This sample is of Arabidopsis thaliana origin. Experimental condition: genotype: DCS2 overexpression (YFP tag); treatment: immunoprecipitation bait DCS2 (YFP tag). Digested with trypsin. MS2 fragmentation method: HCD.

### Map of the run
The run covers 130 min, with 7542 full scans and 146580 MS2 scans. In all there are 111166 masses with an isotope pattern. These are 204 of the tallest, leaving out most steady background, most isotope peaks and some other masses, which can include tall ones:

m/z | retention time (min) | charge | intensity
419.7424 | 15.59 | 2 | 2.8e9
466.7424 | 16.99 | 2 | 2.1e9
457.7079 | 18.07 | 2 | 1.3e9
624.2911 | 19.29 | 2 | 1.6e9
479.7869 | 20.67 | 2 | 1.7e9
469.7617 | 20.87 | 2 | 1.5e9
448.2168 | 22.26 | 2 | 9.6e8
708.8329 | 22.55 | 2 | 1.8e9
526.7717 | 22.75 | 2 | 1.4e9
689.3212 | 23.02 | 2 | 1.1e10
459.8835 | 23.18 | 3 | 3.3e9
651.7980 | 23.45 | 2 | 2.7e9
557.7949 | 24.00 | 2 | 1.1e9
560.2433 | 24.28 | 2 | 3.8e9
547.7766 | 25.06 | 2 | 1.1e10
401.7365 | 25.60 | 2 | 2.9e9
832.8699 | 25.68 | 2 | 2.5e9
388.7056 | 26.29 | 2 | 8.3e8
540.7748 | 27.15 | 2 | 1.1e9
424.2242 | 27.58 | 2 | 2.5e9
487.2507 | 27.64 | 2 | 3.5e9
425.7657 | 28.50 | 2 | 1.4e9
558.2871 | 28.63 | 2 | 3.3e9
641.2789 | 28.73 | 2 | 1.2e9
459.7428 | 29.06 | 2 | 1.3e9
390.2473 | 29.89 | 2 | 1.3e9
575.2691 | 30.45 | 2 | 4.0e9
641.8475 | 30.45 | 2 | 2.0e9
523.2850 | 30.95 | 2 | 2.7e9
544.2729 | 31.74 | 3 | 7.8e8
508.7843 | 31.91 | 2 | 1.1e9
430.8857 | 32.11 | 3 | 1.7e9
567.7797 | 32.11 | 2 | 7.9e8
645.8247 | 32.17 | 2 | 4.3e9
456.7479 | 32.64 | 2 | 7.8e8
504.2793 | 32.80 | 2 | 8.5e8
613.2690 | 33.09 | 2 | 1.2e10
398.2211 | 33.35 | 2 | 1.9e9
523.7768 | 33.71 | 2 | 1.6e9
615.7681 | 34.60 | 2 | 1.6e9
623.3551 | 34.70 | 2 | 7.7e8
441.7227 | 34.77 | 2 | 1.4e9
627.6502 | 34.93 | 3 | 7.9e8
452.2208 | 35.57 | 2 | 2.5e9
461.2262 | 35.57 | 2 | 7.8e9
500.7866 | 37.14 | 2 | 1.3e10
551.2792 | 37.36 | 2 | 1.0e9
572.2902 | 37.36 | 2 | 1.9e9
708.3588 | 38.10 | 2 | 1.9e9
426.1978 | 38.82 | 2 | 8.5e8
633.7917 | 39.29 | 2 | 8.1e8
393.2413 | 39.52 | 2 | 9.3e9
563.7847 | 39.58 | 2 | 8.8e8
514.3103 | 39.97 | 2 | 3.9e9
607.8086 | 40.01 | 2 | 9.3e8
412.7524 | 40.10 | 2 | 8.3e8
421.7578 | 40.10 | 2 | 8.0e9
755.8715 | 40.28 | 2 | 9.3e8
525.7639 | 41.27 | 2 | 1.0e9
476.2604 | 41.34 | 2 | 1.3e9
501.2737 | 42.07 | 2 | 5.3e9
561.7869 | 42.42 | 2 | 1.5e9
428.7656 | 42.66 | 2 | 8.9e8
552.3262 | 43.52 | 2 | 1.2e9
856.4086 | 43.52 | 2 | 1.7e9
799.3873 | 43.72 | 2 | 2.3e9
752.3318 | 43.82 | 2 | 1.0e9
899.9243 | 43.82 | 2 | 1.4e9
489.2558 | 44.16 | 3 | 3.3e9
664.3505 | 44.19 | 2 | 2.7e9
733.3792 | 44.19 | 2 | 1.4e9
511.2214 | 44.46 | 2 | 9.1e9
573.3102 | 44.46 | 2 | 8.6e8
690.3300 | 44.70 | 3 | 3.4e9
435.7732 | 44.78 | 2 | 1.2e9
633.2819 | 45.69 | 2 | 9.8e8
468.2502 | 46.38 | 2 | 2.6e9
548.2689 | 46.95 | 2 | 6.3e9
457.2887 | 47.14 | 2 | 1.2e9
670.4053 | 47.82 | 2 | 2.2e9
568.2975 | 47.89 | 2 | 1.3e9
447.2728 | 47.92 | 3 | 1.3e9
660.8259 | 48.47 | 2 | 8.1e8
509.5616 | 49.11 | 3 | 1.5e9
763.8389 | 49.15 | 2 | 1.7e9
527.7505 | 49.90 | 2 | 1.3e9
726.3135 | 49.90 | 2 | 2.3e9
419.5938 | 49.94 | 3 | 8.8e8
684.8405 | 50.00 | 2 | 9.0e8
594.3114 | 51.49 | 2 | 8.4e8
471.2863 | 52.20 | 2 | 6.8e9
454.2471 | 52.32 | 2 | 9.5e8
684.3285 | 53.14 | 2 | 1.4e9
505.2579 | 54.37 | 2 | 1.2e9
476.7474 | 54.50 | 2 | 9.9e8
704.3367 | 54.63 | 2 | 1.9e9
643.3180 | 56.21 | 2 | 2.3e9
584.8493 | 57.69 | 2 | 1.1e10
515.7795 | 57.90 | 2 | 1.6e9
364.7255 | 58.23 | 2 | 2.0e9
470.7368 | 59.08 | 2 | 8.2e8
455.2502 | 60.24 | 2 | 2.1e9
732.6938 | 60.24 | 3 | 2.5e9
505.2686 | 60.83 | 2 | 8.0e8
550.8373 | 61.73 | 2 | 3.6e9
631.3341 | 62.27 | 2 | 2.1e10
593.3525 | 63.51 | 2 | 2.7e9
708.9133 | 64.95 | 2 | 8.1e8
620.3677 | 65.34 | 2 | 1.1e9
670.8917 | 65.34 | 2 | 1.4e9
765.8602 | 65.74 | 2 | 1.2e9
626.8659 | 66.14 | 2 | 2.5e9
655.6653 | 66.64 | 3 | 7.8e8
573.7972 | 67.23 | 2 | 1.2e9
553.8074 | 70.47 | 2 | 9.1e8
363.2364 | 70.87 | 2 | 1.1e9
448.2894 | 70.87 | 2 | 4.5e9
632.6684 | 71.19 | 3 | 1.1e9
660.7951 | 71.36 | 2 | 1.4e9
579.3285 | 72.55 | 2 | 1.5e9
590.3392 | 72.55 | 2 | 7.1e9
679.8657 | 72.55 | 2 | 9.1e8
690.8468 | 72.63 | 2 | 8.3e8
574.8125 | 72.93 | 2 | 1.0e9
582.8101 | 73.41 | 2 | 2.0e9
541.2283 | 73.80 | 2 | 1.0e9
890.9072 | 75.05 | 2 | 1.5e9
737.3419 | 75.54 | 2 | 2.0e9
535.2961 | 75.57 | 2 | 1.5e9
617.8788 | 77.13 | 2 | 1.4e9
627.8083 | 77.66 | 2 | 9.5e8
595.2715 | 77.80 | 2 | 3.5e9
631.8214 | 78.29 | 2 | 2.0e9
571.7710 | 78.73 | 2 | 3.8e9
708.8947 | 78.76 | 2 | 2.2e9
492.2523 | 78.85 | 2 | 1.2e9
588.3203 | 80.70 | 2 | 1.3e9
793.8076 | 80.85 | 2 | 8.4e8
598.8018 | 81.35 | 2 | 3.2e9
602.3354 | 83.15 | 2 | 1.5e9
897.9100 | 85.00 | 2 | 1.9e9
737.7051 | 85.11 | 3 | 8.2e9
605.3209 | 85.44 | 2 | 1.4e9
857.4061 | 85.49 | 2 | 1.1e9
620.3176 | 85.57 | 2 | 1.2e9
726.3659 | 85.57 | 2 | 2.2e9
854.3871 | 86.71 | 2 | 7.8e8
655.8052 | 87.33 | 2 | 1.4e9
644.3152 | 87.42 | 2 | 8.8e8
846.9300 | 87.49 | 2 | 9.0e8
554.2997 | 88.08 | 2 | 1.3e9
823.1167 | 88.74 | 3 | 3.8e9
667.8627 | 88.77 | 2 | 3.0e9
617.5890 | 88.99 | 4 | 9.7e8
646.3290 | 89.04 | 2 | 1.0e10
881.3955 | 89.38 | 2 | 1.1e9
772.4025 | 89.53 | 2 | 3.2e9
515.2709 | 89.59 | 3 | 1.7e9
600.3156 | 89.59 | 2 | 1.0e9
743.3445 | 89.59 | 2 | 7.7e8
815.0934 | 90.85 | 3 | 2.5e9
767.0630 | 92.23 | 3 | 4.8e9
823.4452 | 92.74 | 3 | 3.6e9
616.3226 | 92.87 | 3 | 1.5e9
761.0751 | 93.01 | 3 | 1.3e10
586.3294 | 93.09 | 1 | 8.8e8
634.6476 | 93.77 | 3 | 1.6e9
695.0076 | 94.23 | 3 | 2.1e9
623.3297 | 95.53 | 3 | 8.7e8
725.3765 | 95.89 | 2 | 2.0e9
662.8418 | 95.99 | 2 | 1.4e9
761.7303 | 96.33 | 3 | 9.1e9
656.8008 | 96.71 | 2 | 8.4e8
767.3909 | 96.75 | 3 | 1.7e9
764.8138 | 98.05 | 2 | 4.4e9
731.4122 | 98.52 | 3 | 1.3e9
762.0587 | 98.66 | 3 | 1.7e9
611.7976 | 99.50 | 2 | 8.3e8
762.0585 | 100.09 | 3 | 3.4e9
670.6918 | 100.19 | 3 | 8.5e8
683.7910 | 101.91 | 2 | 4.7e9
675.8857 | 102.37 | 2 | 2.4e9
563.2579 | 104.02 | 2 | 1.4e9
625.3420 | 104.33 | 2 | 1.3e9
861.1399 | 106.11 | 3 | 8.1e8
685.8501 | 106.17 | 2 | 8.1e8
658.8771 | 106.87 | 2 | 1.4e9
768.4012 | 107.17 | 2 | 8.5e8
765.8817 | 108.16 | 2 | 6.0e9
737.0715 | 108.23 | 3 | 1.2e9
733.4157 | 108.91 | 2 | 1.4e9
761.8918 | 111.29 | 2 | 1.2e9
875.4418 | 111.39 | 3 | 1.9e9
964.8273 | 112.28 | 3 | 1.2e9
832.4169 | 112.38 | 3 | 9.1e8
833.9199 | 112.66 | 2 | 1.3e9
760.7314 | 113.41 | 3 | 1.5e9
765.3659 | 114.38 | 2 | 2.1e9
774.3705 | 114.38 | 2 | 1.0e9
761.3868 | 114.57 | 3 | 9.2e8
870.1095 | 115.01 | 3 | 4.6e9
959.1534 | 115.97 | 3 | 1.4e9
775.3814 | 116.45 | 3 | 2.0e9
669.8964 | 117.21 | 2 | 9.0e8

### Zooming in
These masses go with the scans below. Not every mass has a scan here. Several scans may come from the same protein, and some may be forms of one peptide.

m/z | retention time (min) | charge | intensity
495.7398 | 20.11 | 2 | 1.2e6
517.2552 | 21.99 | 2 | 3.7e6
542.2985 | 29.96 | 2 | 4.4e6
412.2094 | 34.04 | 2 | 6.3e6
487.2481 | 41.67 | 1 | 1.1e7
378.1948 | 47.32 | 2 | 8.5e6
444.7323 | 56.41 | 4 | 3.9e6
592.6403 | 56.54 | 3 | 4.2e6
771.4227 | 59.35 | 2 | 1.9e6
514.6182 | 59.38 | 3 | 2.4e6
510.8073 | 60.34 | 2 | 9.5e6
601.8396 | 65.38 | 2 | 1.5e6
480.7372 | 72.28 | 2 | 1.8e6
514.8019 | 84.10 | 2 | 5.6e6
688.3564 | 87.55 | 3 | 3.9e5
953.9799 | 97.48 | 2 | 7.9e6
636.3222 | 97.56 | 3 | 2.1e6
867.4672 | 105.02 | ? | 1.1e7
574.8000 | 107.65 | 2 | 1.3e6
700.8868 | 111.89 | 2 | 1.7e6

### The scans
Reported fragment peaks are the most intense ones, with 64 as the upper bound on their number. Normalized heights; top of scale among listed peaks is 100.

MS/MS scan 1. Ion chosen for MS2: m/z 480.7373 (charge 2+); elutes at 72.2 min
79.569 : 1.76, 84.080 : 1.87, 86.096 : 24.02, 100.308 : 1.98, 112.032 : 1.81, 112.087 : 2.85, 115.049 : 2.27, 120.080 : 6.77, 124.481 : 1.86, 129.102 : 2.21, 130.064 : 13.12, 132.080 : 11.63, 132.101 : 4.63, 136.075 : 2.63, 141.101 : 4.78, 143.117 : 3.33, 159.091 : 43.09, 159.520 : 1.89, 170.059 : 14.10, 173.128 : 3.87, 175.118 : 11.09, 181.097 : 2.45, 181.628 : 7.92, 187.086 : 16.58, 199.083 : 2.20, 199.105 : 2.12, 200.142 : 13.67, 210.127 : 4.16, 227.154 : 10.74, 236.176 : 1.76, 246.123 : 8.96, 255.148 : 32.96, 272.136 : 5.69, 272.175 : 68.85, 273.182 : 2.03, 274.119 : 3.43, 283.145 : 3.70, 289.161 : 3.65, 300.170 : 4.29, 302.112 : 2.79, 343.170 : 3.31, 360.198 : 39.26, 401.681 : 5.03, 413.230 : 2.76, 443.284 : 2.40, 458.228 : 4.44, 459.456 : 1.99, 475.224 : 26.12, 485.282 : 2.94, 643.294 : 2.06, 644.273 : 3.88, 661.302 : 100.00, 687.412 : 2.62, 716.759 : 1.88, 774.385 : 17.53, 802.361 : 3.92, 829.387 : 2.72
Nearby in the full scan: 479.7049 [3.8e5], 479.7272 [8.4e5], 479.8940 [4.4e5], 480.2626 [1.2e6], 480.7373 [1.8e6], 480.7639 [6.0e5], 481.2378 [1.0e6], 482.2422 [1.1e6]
Proposed peptide: WIWDANR
How sure: 0.99
Peak annotations: 86.096: immonium L/I, 112.087: immonium R-NH3, 159.091: immonium W, 175.118: y1+, 272.136: y2-NH3+, 272.175: a2+, 274.119: internal WD-CO, 289.161: y2+, 300.170: b2+, 302.112: internal WD, 343.170: y3-NH3+, 360.198: y3+, 475.224: y4+, 643.294: y5-H2O+, 644.273: y5-NH3+, 661.302: y5+, 774.385: y6+

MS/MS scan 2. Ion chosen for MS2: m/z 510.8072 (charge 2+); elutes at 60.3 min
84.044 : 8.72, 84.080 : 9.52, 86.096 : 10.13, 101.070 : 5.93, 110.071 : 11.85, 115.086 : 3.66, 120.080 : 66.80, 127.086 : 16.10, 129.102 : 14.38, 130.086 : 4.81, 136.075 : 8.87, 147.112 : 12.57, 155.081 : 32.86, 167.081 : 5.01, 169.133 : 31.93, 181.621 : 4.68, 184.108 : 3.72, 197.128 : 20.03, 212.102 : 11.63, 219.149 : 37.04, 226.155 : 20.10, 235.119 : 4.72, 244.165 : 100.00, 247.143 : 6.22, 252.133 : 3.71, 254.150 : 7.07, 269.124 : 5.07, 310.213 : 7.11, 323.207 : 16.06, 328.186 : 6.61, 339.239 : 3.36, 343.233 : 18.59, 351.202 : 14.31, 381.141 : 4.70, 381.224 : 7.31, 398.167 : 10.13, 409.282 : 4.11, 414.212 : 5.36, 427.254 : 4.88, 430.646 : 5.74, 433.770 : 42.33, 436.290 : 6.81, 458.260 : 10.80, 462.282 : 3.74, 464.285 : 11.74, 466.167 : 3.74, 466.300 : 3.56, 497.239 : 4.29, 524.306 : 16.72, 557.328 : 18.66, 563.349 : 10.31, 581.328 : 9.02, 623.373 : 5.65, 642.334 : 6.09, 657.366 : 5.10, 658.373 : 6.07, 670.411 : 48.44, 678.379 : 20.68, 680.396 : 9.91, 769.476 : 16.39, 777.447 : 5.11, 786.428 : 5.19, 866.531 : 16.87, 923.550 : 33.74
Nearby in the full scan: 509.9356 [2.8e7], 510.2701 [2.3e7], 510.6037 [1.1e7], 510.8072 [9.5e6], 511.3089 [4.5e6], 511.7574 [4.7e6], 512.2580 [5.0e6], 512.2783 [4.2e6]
Proposed peptide: PGPVLVDVPK
How sure: 0.99
Peak annotations: 84.080: immonium K-NH3, 86.096: immonium L/I, 127.086: a2+, 129.102: y1-H2O+, 130.086: y1-NH3+, 147.112: y1+, 155.081: b2+, 169.133: internal PV-CO, 197.128: internal PV, 226.155: y2-H2O+, 244.165: y2+, 252.133: b3+, 254.150: internal GPV, 310.213: internal PVL, 323.207: a4+, 328.186: internal LVD, 343.233: y3+, 351.202: b4+, 409.282: internal PVLV, 427.254: internal VLVD, 433.770: y8++, 436.290: a5+, 458.260: y4+, 462.282: y9++, 464.285: b5+, 524.306: internal PVLVD, 557.328: y5+, 563.349: b6+, 623.373: internal PVLVDV, 670.411: y6+, 678.379: b7+, 769.476: y7+, 777.447: b8+, 866.531: y8+, 923.550: y9+

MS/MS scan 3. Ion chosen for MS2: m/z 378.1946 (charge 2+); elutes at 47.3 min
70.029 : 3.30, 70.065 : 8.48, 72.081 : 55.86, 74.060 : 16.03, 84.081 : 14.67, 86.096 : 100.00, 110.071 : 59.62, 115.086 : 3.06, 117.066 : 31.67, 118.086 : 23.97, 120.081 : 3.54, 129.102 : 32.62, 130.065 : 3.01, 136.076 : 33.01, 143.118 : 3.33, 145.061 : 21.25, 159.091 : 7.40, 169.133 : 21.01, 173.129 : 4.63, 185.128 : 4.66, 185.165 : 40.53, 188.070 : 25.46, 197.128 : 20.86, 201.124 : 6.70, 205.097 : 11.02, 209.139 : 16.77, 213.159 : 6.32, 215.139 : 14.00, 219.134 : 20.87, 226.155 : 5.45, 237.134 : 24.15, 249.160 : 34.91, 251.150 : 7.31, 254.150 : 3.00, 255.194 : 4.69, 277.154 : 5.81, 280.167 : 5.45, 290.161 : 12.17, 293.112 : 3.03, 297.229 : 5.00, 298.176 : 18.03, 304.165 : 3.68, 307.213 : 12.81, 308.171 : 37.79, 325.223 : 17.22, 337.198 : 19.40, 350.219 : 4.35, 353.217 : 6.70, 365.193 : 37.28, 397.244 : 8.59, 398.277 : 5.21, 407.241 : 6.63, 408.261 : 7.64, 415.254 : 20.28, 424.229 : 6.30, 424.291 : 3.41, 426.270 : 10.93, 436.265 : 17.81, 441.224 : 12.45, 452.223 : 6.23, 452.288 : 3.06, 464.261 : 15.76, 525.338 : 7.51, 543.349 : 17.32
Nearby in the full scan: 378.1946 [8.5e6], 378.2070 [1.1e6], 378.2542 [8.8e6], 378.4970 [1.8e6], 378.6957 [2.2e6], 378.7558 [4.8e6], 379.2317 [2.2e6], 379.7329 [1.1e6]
Proposed peptide: unknown

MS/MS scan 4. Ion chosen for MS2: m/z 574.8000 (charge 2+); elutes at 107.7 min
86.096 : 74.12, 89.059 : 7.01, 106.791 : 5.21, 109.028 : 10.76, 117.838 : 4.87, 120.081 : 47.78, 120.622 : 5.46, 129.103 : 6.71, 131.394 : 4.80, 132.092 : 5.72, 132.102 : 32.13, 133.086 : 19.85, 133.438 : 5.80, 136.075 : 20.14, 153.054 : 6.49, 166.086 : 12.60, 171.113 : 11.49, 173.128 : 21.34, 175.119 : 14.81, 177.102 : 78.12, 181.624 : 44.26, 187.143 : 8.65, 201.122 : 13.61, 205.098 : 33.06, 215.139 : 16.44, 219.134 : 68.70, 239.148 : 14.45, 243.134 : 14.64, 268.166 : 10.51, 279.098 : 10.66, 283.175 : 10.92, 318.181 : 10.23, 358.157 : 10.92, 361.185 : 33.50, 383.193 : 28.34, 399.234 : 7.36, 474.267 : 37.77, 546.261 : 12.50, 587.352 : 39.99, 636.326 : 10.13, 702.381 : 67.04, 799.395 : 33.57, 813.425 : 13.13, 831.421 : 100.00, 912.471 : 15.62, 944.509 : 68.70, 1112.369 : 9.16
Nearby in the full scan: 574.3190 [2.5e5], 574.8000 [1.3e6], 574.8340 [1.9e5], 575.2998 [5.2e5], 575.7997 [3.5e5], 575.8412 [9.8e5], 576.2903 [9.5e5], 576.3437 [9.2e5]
Proposed peptide: GFLEDLLGER
How sure: 0.99
Peak annotations: 86.096: immonium L/I, 120.081: immonium F, 171.113: internal LG, 175.119: y1+, 177.102: a2+, 205.098: b2+, 215.139: internal LE-CO, 243.134: internal LE, 318.181: b3+, 361.185: y3+, 474.267: y4+, 587.352: y5+, 702.381: y6+, 831.421: y7+, 944.509: y8+

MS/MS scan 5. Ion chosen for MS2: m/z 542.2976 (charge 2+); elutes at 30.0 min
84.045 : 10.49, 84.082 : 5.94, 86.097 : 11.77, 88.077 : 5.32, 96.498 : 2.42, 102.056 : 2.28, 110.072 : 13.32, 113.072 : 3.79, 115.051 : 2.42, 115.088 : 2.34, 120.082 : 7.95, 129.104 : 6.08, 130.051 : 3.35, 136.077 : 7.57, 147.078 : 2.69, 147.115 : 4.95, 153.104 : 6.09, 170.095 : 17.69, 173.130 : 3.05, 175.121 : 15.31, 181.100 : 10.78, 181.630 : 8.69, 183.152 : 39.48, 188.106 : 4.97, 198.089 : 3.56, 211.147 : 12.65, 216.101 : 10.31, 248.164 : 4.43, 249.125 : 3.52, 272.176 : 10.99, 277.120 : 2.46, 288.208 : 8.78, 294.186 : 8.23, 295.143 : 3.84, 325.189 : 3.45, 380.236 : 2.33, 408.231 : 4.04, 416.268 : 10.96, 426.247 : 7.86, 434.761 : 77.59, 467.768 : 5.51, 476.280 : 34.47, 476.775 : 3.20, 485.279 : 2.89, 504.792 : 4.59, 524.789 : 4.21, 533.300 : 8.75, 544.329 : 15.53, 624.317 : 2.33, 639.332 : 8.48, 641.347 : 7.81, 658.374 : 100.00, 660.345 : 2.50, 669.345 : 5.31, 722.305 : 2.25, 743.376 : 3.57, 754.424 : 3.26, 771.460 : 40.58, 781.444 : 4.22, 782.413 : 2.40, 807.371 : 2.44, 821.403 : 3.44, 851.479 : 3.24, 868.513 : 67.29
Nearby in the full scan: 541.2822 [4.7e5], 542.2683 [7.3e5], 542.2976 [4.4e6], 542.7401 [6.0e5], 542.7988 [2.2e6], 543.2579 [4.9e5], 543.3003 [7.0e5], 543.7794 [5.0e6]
Proposed peptide: GGTPINQQLR
How sure: 0.99
Peak annotations: 84.045: immonium Q-NH3, 86.097: immonium L/I, 115.051: b2+, 175.121: y1+, 183.152: internal PI-CO, 188.106: a3+, 198.089: b3-H2O+, 211.147: internal PI, 216.101: b3+, 288.208: y2+, 295.143: b4-H2O+, 325.189: internal PIN, 408.231: b5-H2O+, 416.268: y3+, 426.247: y7-NH3++, 434.761: y7++, 476.280: y8-H2O++, 476.775: y8-NH3++, 504.792: y9-H2O++, 533.300: prec-H2O++, 544.329: y4+, 641.347: y5-NH3+, 658.374: y5+, 771.460: y6+, 851.479: y7-NH3+, 868.513: y7+

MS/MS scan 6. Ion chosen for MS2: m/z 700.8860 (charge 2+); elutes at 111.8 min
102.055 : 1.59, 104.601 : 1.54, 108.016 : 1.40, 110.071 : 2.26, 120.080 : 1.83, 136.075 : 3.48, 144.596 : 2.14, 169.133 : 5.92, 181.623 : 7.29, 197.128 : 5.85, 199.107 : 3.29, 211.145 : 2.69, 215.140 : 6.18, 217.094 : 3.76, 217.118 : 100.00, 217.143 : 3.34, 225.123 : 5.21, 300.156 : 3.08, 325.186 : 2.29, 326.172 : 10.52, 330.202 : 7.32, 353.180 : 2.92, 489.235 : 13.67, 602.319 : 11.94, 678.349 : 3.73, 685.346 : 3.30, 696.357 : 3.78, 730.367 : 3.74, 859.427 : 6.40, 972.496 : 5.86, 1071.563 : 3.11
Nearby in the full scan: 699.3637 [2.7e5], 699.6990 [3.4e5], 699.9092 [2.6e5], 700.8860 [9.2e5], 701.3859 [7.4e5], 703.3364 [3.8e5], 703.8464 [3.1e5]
Proposed peptide: ELGAPVEYIVLPT
How sure: 0.99
Peak annotations: 102.055: a1+, 136.075: immonium Y, 169.133: internal PV-CO, 197.128: internal PV, 199.107: y2-H2O+, 211.145: internal LP, 215.140: a2+, 217.118: y2+, 225.123: b2-H2O+, 300.156: b3+, 325.186: internal GAPV, 326.172: internal PVE, 330.202: y3+, 353.180: b4-H2O+, 489.235: internal PVEY, 602.319: internal PVEYI, 678.349: b7-H2O+, 696.357: b7+, 859.427: b8+, 972.496: b9+, 1071.563: b10+

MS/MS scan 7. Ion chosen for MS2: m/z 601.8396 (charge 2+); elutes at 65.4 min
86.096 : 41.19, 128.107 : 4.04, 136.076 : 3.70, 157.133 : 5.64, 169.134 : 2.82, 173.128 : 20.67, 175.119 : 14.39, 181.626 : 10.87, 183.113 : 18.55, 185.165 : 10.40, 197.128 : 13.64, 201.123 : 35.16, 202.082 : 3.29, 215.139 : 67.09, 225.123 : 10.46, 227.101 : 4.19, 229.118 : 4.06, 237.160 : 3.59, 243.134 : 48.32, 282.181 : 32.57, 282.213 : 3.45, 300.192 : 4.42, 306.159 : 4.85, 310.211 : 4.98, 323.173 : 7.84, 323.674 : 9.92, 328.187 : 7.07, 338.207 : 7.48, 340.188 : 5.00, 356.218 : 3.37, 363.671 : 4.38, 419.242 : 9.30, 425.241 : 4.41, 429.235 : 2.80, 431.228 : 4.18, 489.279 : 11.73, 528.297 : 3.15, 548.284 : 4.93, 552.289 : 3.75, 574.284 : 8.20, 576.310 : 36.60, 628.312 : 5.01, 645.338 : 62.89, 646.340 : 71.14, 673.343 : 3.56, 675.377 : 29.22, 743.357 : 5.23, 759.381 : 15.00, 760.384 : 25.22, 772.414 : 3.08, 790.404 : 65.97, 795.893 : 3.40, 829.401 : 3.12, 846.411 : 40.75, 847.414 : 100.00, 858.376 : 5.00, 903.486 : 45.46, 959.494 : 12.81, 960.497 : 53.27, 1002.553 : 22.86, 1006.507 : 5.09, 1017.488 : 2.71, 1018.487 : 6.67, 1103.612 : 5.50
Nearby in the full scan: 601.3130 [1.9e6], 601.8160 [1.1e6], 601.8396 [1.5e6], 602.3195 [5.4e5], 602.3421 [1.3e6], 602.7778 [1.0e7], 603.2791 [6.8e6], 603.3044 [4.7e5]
Proposed peptide: VTVIDVSGGSLR
How sure: 0.99
Peak annotations: 86.096: immonium L/I, 173.128: a2+, 175.119: y1+, 183.113: b2-H2O+, 201.123: b2+, 202.082: internal SGG, 282.181: b3-H2O+, 300.192: b3+, 328.187: internal VID, 429.235: internal TVID, 489.279: y5+, 528.297: b5+, 576.310: y6+, 675.377: y7+, 790.404: y8+, 903.486: y9+, 1002.553: y10+, 1103.612: y11+

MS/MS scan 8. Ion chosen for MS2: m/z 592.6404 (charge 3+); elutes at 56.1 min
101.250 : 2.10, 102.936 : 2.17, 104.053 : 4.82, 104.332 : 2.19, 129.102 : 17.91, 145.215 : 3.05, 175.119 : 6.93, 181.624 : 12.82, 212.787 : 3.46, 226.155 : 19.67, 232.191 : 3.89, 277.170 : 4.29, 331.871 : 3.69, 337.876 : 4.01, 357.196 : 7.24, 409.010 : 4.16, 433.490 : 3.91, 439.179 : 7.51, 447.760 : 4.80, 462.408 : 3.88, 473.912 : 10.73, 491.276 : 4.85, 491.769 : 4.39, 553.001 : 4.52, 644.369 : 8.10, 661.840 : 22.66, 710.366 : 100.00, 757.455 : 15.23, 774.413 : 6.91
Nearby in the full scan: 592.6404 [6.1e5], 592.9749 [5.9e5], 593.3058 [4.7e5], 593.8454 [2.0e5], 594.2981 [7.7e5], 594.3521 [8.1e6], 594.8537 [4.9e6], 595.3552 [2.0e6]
Proposed peptide: MPKPPEDSHLEQIVR
How sure: 0.99
Peak annotations: 104.053: immonium M, 175.119: y1+, 226.155: internal PK, 357.196: b3+, 439.179: internal PPED, 447.760: y7++, 473.912: y12+++, 491.276: y8++, 644.369: y5+, 661.840: y11++, 710.366: y12++, 757.455: y6+, 774.413: y13++

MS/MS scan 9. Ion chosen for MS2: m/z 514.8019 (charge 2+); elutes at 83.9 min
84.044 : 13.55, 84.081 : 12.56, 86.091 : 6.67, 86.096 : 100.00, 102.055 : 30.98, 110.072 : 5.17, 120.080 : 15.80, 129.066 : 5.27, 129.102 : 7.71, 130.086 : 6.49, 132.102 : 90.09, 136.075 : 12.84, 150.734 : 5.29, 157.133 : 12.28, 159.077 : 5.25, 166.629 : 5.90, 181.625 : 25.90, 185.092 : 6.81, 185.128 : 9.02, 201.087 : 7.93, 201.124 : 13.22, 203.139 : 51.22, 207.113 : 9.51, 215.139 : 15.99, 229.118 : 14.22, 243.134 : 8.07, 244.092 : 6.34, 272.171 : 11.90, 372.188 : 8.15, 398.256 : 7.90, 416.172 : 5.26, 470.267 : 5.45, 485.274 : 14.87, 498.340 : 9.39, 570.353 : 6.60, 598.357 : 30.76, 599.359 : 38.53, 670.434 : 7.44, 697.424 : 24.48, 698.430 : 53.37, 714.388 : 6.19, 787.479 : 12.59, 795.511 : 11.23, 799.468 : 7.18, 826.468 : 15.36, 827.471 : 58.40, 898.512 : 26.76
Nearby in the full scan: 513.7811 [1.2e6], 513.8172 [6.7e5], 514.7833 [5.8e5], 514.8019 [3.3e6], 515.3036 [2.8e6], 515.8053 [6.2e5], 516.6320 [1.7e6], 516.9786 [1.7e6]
Proposed peptide: KGADILVEAL
How sure: 0.99
Peak annotations: 84.044: immonium E-H2O, 84.081: immonium K-NH3, 86.096: immonium L/I, 102.055: immonium E, 132.102: y1+, 185.128: y2-H2O+, 203.139: y2+, 244.092: internal GAD, 372.188: b4+, 485.274: b5+, 598.357: b6+, 697.424: b7+, 826.468: b8+

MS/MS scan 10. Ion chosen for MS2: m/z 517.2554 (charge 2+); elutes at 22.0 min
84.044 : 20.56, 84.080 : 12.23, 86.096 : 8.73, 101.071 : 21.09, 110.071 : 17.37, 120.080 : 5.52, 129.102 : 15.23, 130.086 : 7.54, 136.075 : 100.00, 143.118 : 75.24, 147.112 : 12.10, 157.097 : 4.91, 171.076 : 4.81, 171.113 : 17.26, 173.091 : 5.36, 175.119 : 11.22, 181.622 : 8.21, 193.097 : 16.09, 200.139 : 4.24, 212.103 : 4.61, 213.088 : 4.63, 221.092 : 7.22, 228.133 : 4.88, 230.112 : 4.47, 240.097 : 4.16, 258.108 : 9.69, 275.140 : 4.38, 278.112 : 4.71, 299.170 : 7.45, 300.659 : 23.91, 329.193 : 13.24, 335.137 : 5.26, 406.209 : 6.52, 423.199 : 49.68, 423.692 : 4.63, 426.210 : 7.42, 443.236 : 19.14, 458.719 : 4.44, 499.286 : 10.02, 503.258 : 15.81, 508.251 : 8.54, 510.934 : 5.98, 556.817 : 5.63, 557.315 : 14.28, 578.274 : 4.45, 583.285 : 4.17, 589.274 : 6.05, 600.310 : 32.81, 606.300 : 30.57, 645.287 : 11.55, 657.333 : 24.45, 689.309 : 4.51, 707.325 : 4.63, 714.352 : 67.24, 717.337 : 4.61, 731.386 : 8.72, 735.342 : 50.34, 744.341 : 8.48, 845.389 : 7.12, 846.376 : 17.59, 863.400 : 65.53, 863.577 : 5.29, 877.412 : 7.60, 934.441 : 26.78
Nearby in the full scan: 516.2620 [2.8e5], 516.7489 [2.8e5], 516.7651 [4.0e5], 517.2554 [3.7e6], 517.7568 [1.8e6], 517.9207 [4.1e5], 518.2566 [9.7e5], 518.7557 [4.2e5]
Proposed peptide: VGYGGPPSGSR
How sure: 0.99
Peak annotations: 129.102: a2+, 136.075: immonium Y, 157.097: b2+, 175.119: y1+, 212.103: internal GGP, 278.112: internal GYG, 300.659: y6++, 335.137: internal GYGG, 406.209: y4+, 458.719: y10-H2O++, 503.258: y5+, 508.251: prec-H2O++, 583.285: y6-NH3+, 600.310: y6+, 657.333: y7+, 714.352: y8+, 877.412: y9+, 934.441: y10+
Another precursor seems to contribute: AVQEYNGPR, charge 2, m/z 517.26; its peaks: 171.113: b2+, 299.170: b3+, 329.193: y3+, 443.236: y4+, 606.300: y5+, 735.342: y6+, 863.400: y7+

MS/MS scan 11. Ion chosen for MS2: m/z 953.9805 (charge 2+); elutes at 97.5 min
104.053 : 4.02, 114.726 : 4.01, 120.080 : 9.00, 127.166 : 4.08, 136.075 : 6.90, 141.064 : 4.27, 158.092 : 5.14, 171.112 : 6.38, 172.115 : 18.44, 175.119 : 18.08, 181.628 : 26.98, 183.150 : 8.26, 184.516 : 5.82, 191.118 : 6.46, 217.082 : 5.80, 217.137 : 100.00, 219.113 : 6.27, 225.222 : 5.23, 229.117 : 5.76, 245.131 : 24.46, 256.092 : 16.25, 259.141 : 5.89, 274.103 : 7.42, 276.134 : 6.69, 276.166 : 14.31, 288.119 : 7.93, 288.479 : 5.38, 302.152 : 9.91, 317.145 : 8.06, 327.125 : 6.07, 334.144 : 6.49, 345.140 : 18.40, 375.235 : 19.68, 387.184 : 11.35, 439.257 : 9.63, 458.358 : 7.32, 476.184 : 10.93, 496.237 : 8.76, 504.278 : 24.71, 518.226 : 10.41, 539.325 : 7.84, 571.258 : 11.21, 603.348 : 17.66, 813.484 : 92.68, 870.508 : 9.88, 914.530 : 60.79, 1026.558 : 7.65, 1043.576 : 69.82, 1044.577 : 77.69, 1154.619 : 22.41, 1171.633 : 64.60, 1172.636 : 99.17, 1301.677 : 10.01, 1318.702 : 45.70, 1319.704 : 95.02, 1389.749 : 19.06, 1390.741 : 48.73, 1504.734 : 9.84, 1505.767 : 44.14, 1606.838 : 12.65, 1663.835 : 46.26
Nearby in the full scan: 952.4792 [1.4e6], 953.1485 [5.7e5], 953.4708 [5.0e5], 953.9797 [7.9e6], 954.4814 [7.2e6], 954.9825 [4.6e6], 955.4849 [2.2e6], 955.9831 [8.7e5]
Proposed peptide: MIGTDAFQETPIVEVTR
How sure: 0.99
Peak annotations: 104.053: immonium M, 120.080: immonium F, 158.092: y1-NH3+, 171.112: internal IG, 175.119: y1+, 191.118: internal AF-CO, 217.082: internal TD, 217.137: a2+, 219.113: internal AF, 229.117: internal VE, 245.131: b2+, 256.092: internal GTD-H2O, 259.141: y2-NH3+, 274.103: internal GTD, 276.134: internal FQ, 276.166: y2+, 288.119: internal TDA, 302.152: b3+, 345.140: internal GTDA, 375.235: y3+, 439.257: internal PIVE, 504.278: y4+, 518.226: b5+, 571.258: b6-H2O+, 603.348: y5+, 813.484: y7+, 914.530: y8+, 1026.558: y9-NH3+, 1043.576: y9+, 1044.577: y9+ isotope, 1171.633: y10+, 1301.677: y11-NH3+, 1318.702: y11+, 1389.749: y12+

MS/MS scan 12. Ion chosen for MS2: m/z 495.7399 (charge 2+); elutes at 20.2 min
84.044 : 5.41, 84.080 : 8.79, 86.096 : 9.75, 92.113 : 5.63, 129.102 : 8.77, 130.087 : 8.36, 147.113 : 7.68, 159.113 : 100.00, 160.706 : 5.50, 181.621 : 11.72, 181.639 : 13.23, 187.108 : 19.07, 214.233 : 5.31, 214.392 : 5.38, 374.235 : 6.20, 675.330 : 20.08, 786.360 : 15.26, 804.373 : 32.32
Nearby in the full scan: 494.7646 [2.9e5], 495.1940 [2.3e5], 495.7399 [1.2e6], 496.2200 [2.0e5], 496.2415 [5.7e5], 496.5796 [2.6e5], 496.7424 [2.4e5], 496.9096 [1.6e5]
Proposed peptide: SVEGEDNLK
How sure: 0.85
Peak annotations: 84.044: immonium E-H2O, 84.080: immonium K-NH3, 86.096: immonium L/I, 129.102: y1-H2O+, 130.087: y1-NH3+, 147.113: y1+, 159.113: a2+, 187.108: b2+, 374.235: y3+, 675.330: y6+, 786.360: y7-H2O+, 804.373: y7+

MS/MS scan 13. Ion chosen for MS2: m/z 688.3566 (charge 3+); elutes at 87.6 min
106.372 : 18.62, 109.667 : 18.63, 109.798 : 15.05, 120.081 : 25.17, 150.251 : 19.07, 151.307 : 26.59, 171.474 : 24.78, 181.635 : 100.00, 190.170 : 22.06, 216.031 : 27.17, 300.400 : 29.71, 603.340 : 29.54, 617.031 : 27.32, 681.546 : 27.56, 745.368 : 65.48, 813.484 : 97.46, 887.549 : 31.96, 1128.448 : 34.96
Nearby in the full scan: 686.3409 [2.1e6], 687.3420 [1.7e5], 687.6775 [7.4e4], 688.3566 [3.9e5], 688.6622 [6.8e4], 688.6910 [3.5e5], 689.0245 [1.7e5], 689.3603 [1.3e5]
Proposed peptide: RMIGTDAFQETPIVEVTR
How sure: 0.60
Peak annotations: 120.081: immonium F, 603.340: y5+, 745.368: b7+, 813.484: y7+

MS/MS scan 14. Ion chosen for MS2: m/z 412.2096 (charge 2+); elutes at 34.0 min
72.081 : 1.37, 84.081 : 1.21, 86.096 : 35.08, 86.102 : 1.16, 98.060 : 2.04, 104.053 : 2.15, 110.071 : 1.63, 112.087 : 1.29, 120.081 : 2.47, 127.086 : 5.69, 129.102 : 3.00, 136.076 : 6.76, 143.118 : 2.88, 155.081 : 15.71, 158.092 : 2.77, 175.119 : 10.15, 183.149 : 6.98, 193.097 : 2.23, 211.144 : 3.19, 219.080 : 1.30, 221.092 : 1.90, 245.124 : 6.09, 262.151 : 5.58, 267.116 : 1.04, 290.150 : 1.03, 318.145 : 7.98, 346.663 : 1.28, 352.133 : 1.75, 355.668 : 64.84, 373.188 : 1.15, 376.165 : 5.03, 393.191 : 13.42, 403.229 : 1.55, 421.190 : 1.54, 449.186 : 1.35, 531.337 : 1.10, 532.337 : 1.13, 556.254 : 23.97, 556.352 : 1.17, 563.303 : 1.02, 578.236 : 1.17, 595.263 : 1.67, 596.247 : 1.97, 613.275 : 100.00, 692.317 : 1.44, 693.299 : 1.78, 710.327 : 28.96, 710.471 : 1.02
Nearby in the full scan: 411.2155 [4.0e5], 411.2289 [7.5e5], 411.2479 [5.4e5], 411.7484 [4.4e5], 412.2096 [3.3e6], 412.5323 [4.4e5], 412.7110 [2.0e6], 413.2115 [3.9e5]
Proposed peptide: LPGYMSR
How sure: 0.99
Peak annotations: 86.096: immonium L/I, 104.053: immonium M, 112.087: immonium R-NH3, 127.086: internal PG-CO, 136.076: immonium Y, 155.081: internal PG, 158.092: y1-NH3+, 175.119: y1+, 183.149: a2+, 193.097: internal GY-CO, 211.144: b2+, 219.080: internal MS, 221.092: internal GY, 245.124: y2-NH3+, 262.151: y2+, 318.145: internal PGY, 346.663: y6-H2O++, 352.133: internal GYM, 355.668: y6++, 376.165: y3-NH3+, 393.191: y3+, 449.186: internal PGYM, 556.254: y4+, 595.263: y5-H2O+, 596.247: y5-NH3+, 613.275: y5+, 692.317: y6-H2O+, 693.299: y6-NH3+, 710.327: y6+

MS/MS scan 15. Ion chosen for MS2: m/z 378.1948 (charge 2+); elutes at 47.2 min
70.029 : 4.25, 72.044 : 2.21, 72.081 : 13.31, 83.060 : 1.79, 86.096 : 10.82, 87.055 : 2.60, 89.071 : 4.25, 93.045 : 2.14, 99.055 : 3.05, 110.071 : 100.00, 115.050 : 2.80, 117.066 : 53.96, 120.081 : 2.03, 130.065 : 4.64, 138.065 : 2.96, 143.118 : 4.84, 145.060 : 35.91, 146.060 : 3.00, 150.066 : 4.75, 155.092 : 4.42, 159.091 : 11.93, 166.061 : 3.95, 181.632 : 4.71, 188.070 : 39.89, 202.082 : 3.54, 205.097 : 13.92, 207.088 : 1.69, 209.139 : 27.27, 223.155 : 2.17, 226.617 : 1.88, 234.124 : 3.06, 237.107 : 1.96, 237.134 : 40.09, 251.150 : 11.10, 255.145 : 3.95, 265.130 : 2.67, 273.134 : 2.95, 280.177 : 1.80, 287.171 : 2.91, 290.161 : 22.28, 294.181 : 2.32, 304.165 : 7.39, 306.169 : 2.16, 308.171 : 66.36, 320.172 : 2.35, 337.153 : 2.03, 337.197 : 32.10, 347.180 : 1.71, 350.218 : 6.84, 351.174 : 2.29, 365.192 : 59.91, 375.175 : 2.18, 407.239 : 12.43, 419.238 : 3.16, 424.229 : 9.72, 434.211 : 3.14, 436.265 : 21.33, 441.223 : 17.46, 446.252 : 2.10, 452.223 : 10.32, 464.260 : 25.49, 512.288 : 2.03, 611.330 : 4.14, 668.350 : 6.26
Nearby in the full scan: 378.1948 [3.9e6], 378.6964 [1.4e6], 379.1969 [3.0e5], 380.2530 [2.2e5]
Proposed peptide: SGGLWVH
How sure: 0.40
Peak annotations: 72.081: immonium V, 86.096: immonium L/I, 110.071: immonium H, 117.066: a2+, 138.065: y1-H2O+, 145.060: b2+, 159.091: immonium W, 202.082: b3+, 237.134: y2-H2O+, 255.145: y2+, 306.169: y5++, 441.223: y3+, 611.330: y5+, 668.350: y6+

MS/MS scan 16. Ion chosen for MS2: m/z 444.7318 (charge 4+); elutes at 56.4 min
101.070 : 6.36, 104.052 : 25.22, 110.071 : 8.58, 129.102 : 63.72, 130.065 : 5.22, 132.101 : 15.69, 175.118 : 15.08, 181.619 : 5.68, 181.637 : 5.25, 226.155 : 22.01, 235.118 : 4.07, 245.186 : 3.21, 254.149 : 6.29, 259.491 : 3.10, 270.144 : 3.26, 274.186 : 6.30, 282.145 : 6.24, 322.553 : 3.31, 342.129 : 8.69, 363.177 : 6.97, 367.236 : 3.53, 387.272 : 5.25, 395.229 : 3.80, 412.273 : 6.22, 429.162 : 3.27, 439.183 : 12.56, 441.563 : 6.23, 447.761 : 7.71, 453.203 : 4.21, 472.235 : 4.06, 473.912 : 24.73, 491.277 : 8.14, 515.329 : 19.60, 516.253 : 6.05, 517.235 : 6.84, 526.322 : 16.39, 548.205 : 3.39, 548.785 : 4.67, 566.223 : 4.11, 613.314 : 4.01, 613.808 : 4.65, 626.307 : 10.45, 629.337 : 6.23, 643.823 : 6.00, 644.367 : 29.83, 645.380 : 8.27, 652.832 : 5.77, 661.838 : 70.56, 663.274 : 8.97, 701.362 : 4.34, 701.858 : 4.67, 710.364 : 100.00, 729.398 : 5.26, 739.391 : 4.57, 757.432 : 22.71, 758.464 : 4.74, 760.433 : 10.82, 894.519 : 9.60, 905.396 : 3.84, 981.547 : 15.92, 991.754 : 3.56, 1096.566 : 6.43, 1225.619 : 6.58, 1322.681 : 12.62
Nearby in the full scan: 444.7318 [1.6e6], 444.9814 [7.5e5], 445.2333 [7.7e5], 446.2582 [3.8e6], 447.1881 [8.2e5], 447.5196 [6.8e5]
Same neutral mass as scan 8, in a different charge state and at about the same time. Shared peaks include scan 8's y1+, y5+, y7++, y8++, y11++, y12++ and y12+++.
Proposed peptide: MPKPPEDSHLEQIVR
How sure: 0.99
Peak annotations: 101.070: immonium Q, 104.052: immonium M, 110.071: immonium H, 175.118: y1+, 226.155: internal PK, 274.186: y2+, 342.129: internal PED, 387.272: y3+, 429.162: internal PEDS, 439.183: internal PPED, 441.563: y11+++, 447.761: y7++, 473.912: y12+++, 491.277: y8++, 515.329: y4+, 548.785: y9++, 566.223: internal PEDSH, 613.314: y10++, 644.367: y5+, 652.832: y11-H2O++, 661.838: y11++, 663.274: internal PPEDSH, 701.362: y12-H2O++, 701.858: y12-NH3++, 710.364: y12++, 894.519: y7+, 981.547: y8+, 1096.566: y9+, 1225.619: y10+, 1322.681: y11+

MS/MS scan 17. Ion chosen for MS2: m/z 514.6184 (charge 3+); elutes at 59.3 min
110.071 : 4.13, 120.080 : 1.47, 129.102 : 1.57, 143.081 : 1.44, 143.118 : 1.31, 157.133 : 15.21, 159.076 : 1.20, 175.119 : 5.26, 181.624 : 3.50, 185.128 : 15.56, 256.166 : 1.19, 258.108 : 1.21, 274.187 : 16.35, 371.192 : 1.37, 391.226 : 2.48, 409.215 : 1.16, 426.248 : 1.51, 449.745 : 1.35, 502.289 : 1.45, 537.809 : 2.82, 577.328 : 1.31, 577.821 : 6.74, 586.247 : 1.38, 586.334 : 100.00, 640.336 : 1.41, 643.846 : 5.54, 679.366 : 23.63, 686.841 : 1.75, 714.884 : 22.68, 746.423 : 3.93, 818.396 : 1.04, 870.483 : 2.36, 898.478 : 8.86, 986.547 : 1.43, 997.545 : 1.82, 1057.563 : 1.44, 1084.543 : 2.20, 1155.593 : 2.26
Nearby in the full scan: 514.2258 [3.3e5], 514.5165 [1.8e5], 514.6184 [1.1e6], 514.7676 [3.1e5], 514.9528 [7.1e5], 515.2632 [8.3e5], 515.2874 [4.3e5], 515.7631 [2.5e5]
Proposed peptide: LAADPATRPVFEVR
How sure: 0.99
Peak annotations: 120.080: immonium F, 143.081: internal AA, 157.133: a2+, 175.119: y1+, 185.128: b2+, 256.166: b3+, 258.108: internal AAD, 274.187: y2+, 371.192: b4+, 426.248: internal PATR, 502.289: y8++, 537.809: y9++, 577.328: y10-H2O++, 577.821: y10-NH3++, 586.334: y10++, 640.336: b7+, 643.846: y11++, 679.366: y12++, 714.884: y13++, 746.423: y6+, 986.547: y8-NH3+

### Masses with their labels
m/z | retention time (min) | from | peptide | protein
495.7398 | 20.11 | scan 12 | SVEGEDNLK | At5g58410
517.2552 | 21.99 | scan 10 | VGYGGPPSGSR | RH37
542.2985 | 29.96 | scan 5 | GGTPINQQLR | RH37
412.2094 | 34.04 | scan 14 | LPGYMSR | ALS
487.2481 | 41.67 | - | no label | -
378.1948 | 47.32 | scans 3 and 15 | SGGLWVH (only a guess) | hypothetical protein (A0A7G2EEM9), if the peptide is right
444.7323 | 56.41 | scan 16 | MPKPPEDSHLEQIVR | ALS
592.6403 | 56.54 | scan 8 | MPKPPEDSHLEQIVR | ALS
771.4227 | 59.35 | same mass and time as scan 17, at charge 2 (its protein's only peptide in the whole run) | LAADPATRPVFEVR | STY8 (rests on one peptide)
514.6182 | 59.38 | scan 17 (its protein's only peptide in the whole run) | LAADPATRPVFEVR | STY8 (rests on one peptide)
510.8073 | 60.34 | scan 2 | PGPVLVDVPK | ALS
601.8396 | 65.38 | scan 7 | VTVIDVSGGSLR | a variant or close relative of hypothetical protein (A0A7G2E8X0)
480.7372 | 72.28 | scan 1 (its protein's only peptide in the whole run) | WIWDANR | At1g78820 (or a close relative) (rests on one peptide)
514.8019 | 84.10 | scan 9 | KGADILVEAL | ALS
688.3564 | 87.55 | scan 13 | RMIGTDAFQETPIVEVTR (uncertain) | ALS, if the peptide is right
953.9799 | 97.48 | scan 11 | MIGTDAFQETPIVEVTR | ALS
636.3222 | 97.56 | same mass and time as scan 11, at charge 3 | MIGTDAFQETPIVEVTR | ALS
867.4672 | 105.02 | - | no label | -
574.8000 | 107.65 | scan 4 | GFLEDLLGER | hypothetical protein (A0A7G2EEM9)
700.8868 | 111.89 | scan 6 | ELGAPVEYIVLPT | hypothetical protein (A0A7G2EEM9)

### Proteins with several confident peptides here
- Scans 2, 8, 9, 11, 14 and 16: 5 peptides of Acetolactate synthase, chloroplastic (ALS, P17597). These scans cover residues 98-107, 200-216, 247-256 and 273-294 of its 670 residues. Scan 13 may belong here too.
- Scans 4 and 6: 2 peptides of hypothetical protein (AT9943_LOCUS9770, A0A7G2EEM9). These scans cover residues 152-164 and 393-402 of its 515 residues. Scan 15 may belong here too.
- Scans 5 and 10: 2 peptides of DEAD-box ATP-dependent RNA helicase 37 (RH37, Q84W89). These scans cover residues 54-64 and 273-282 of its 633 residues.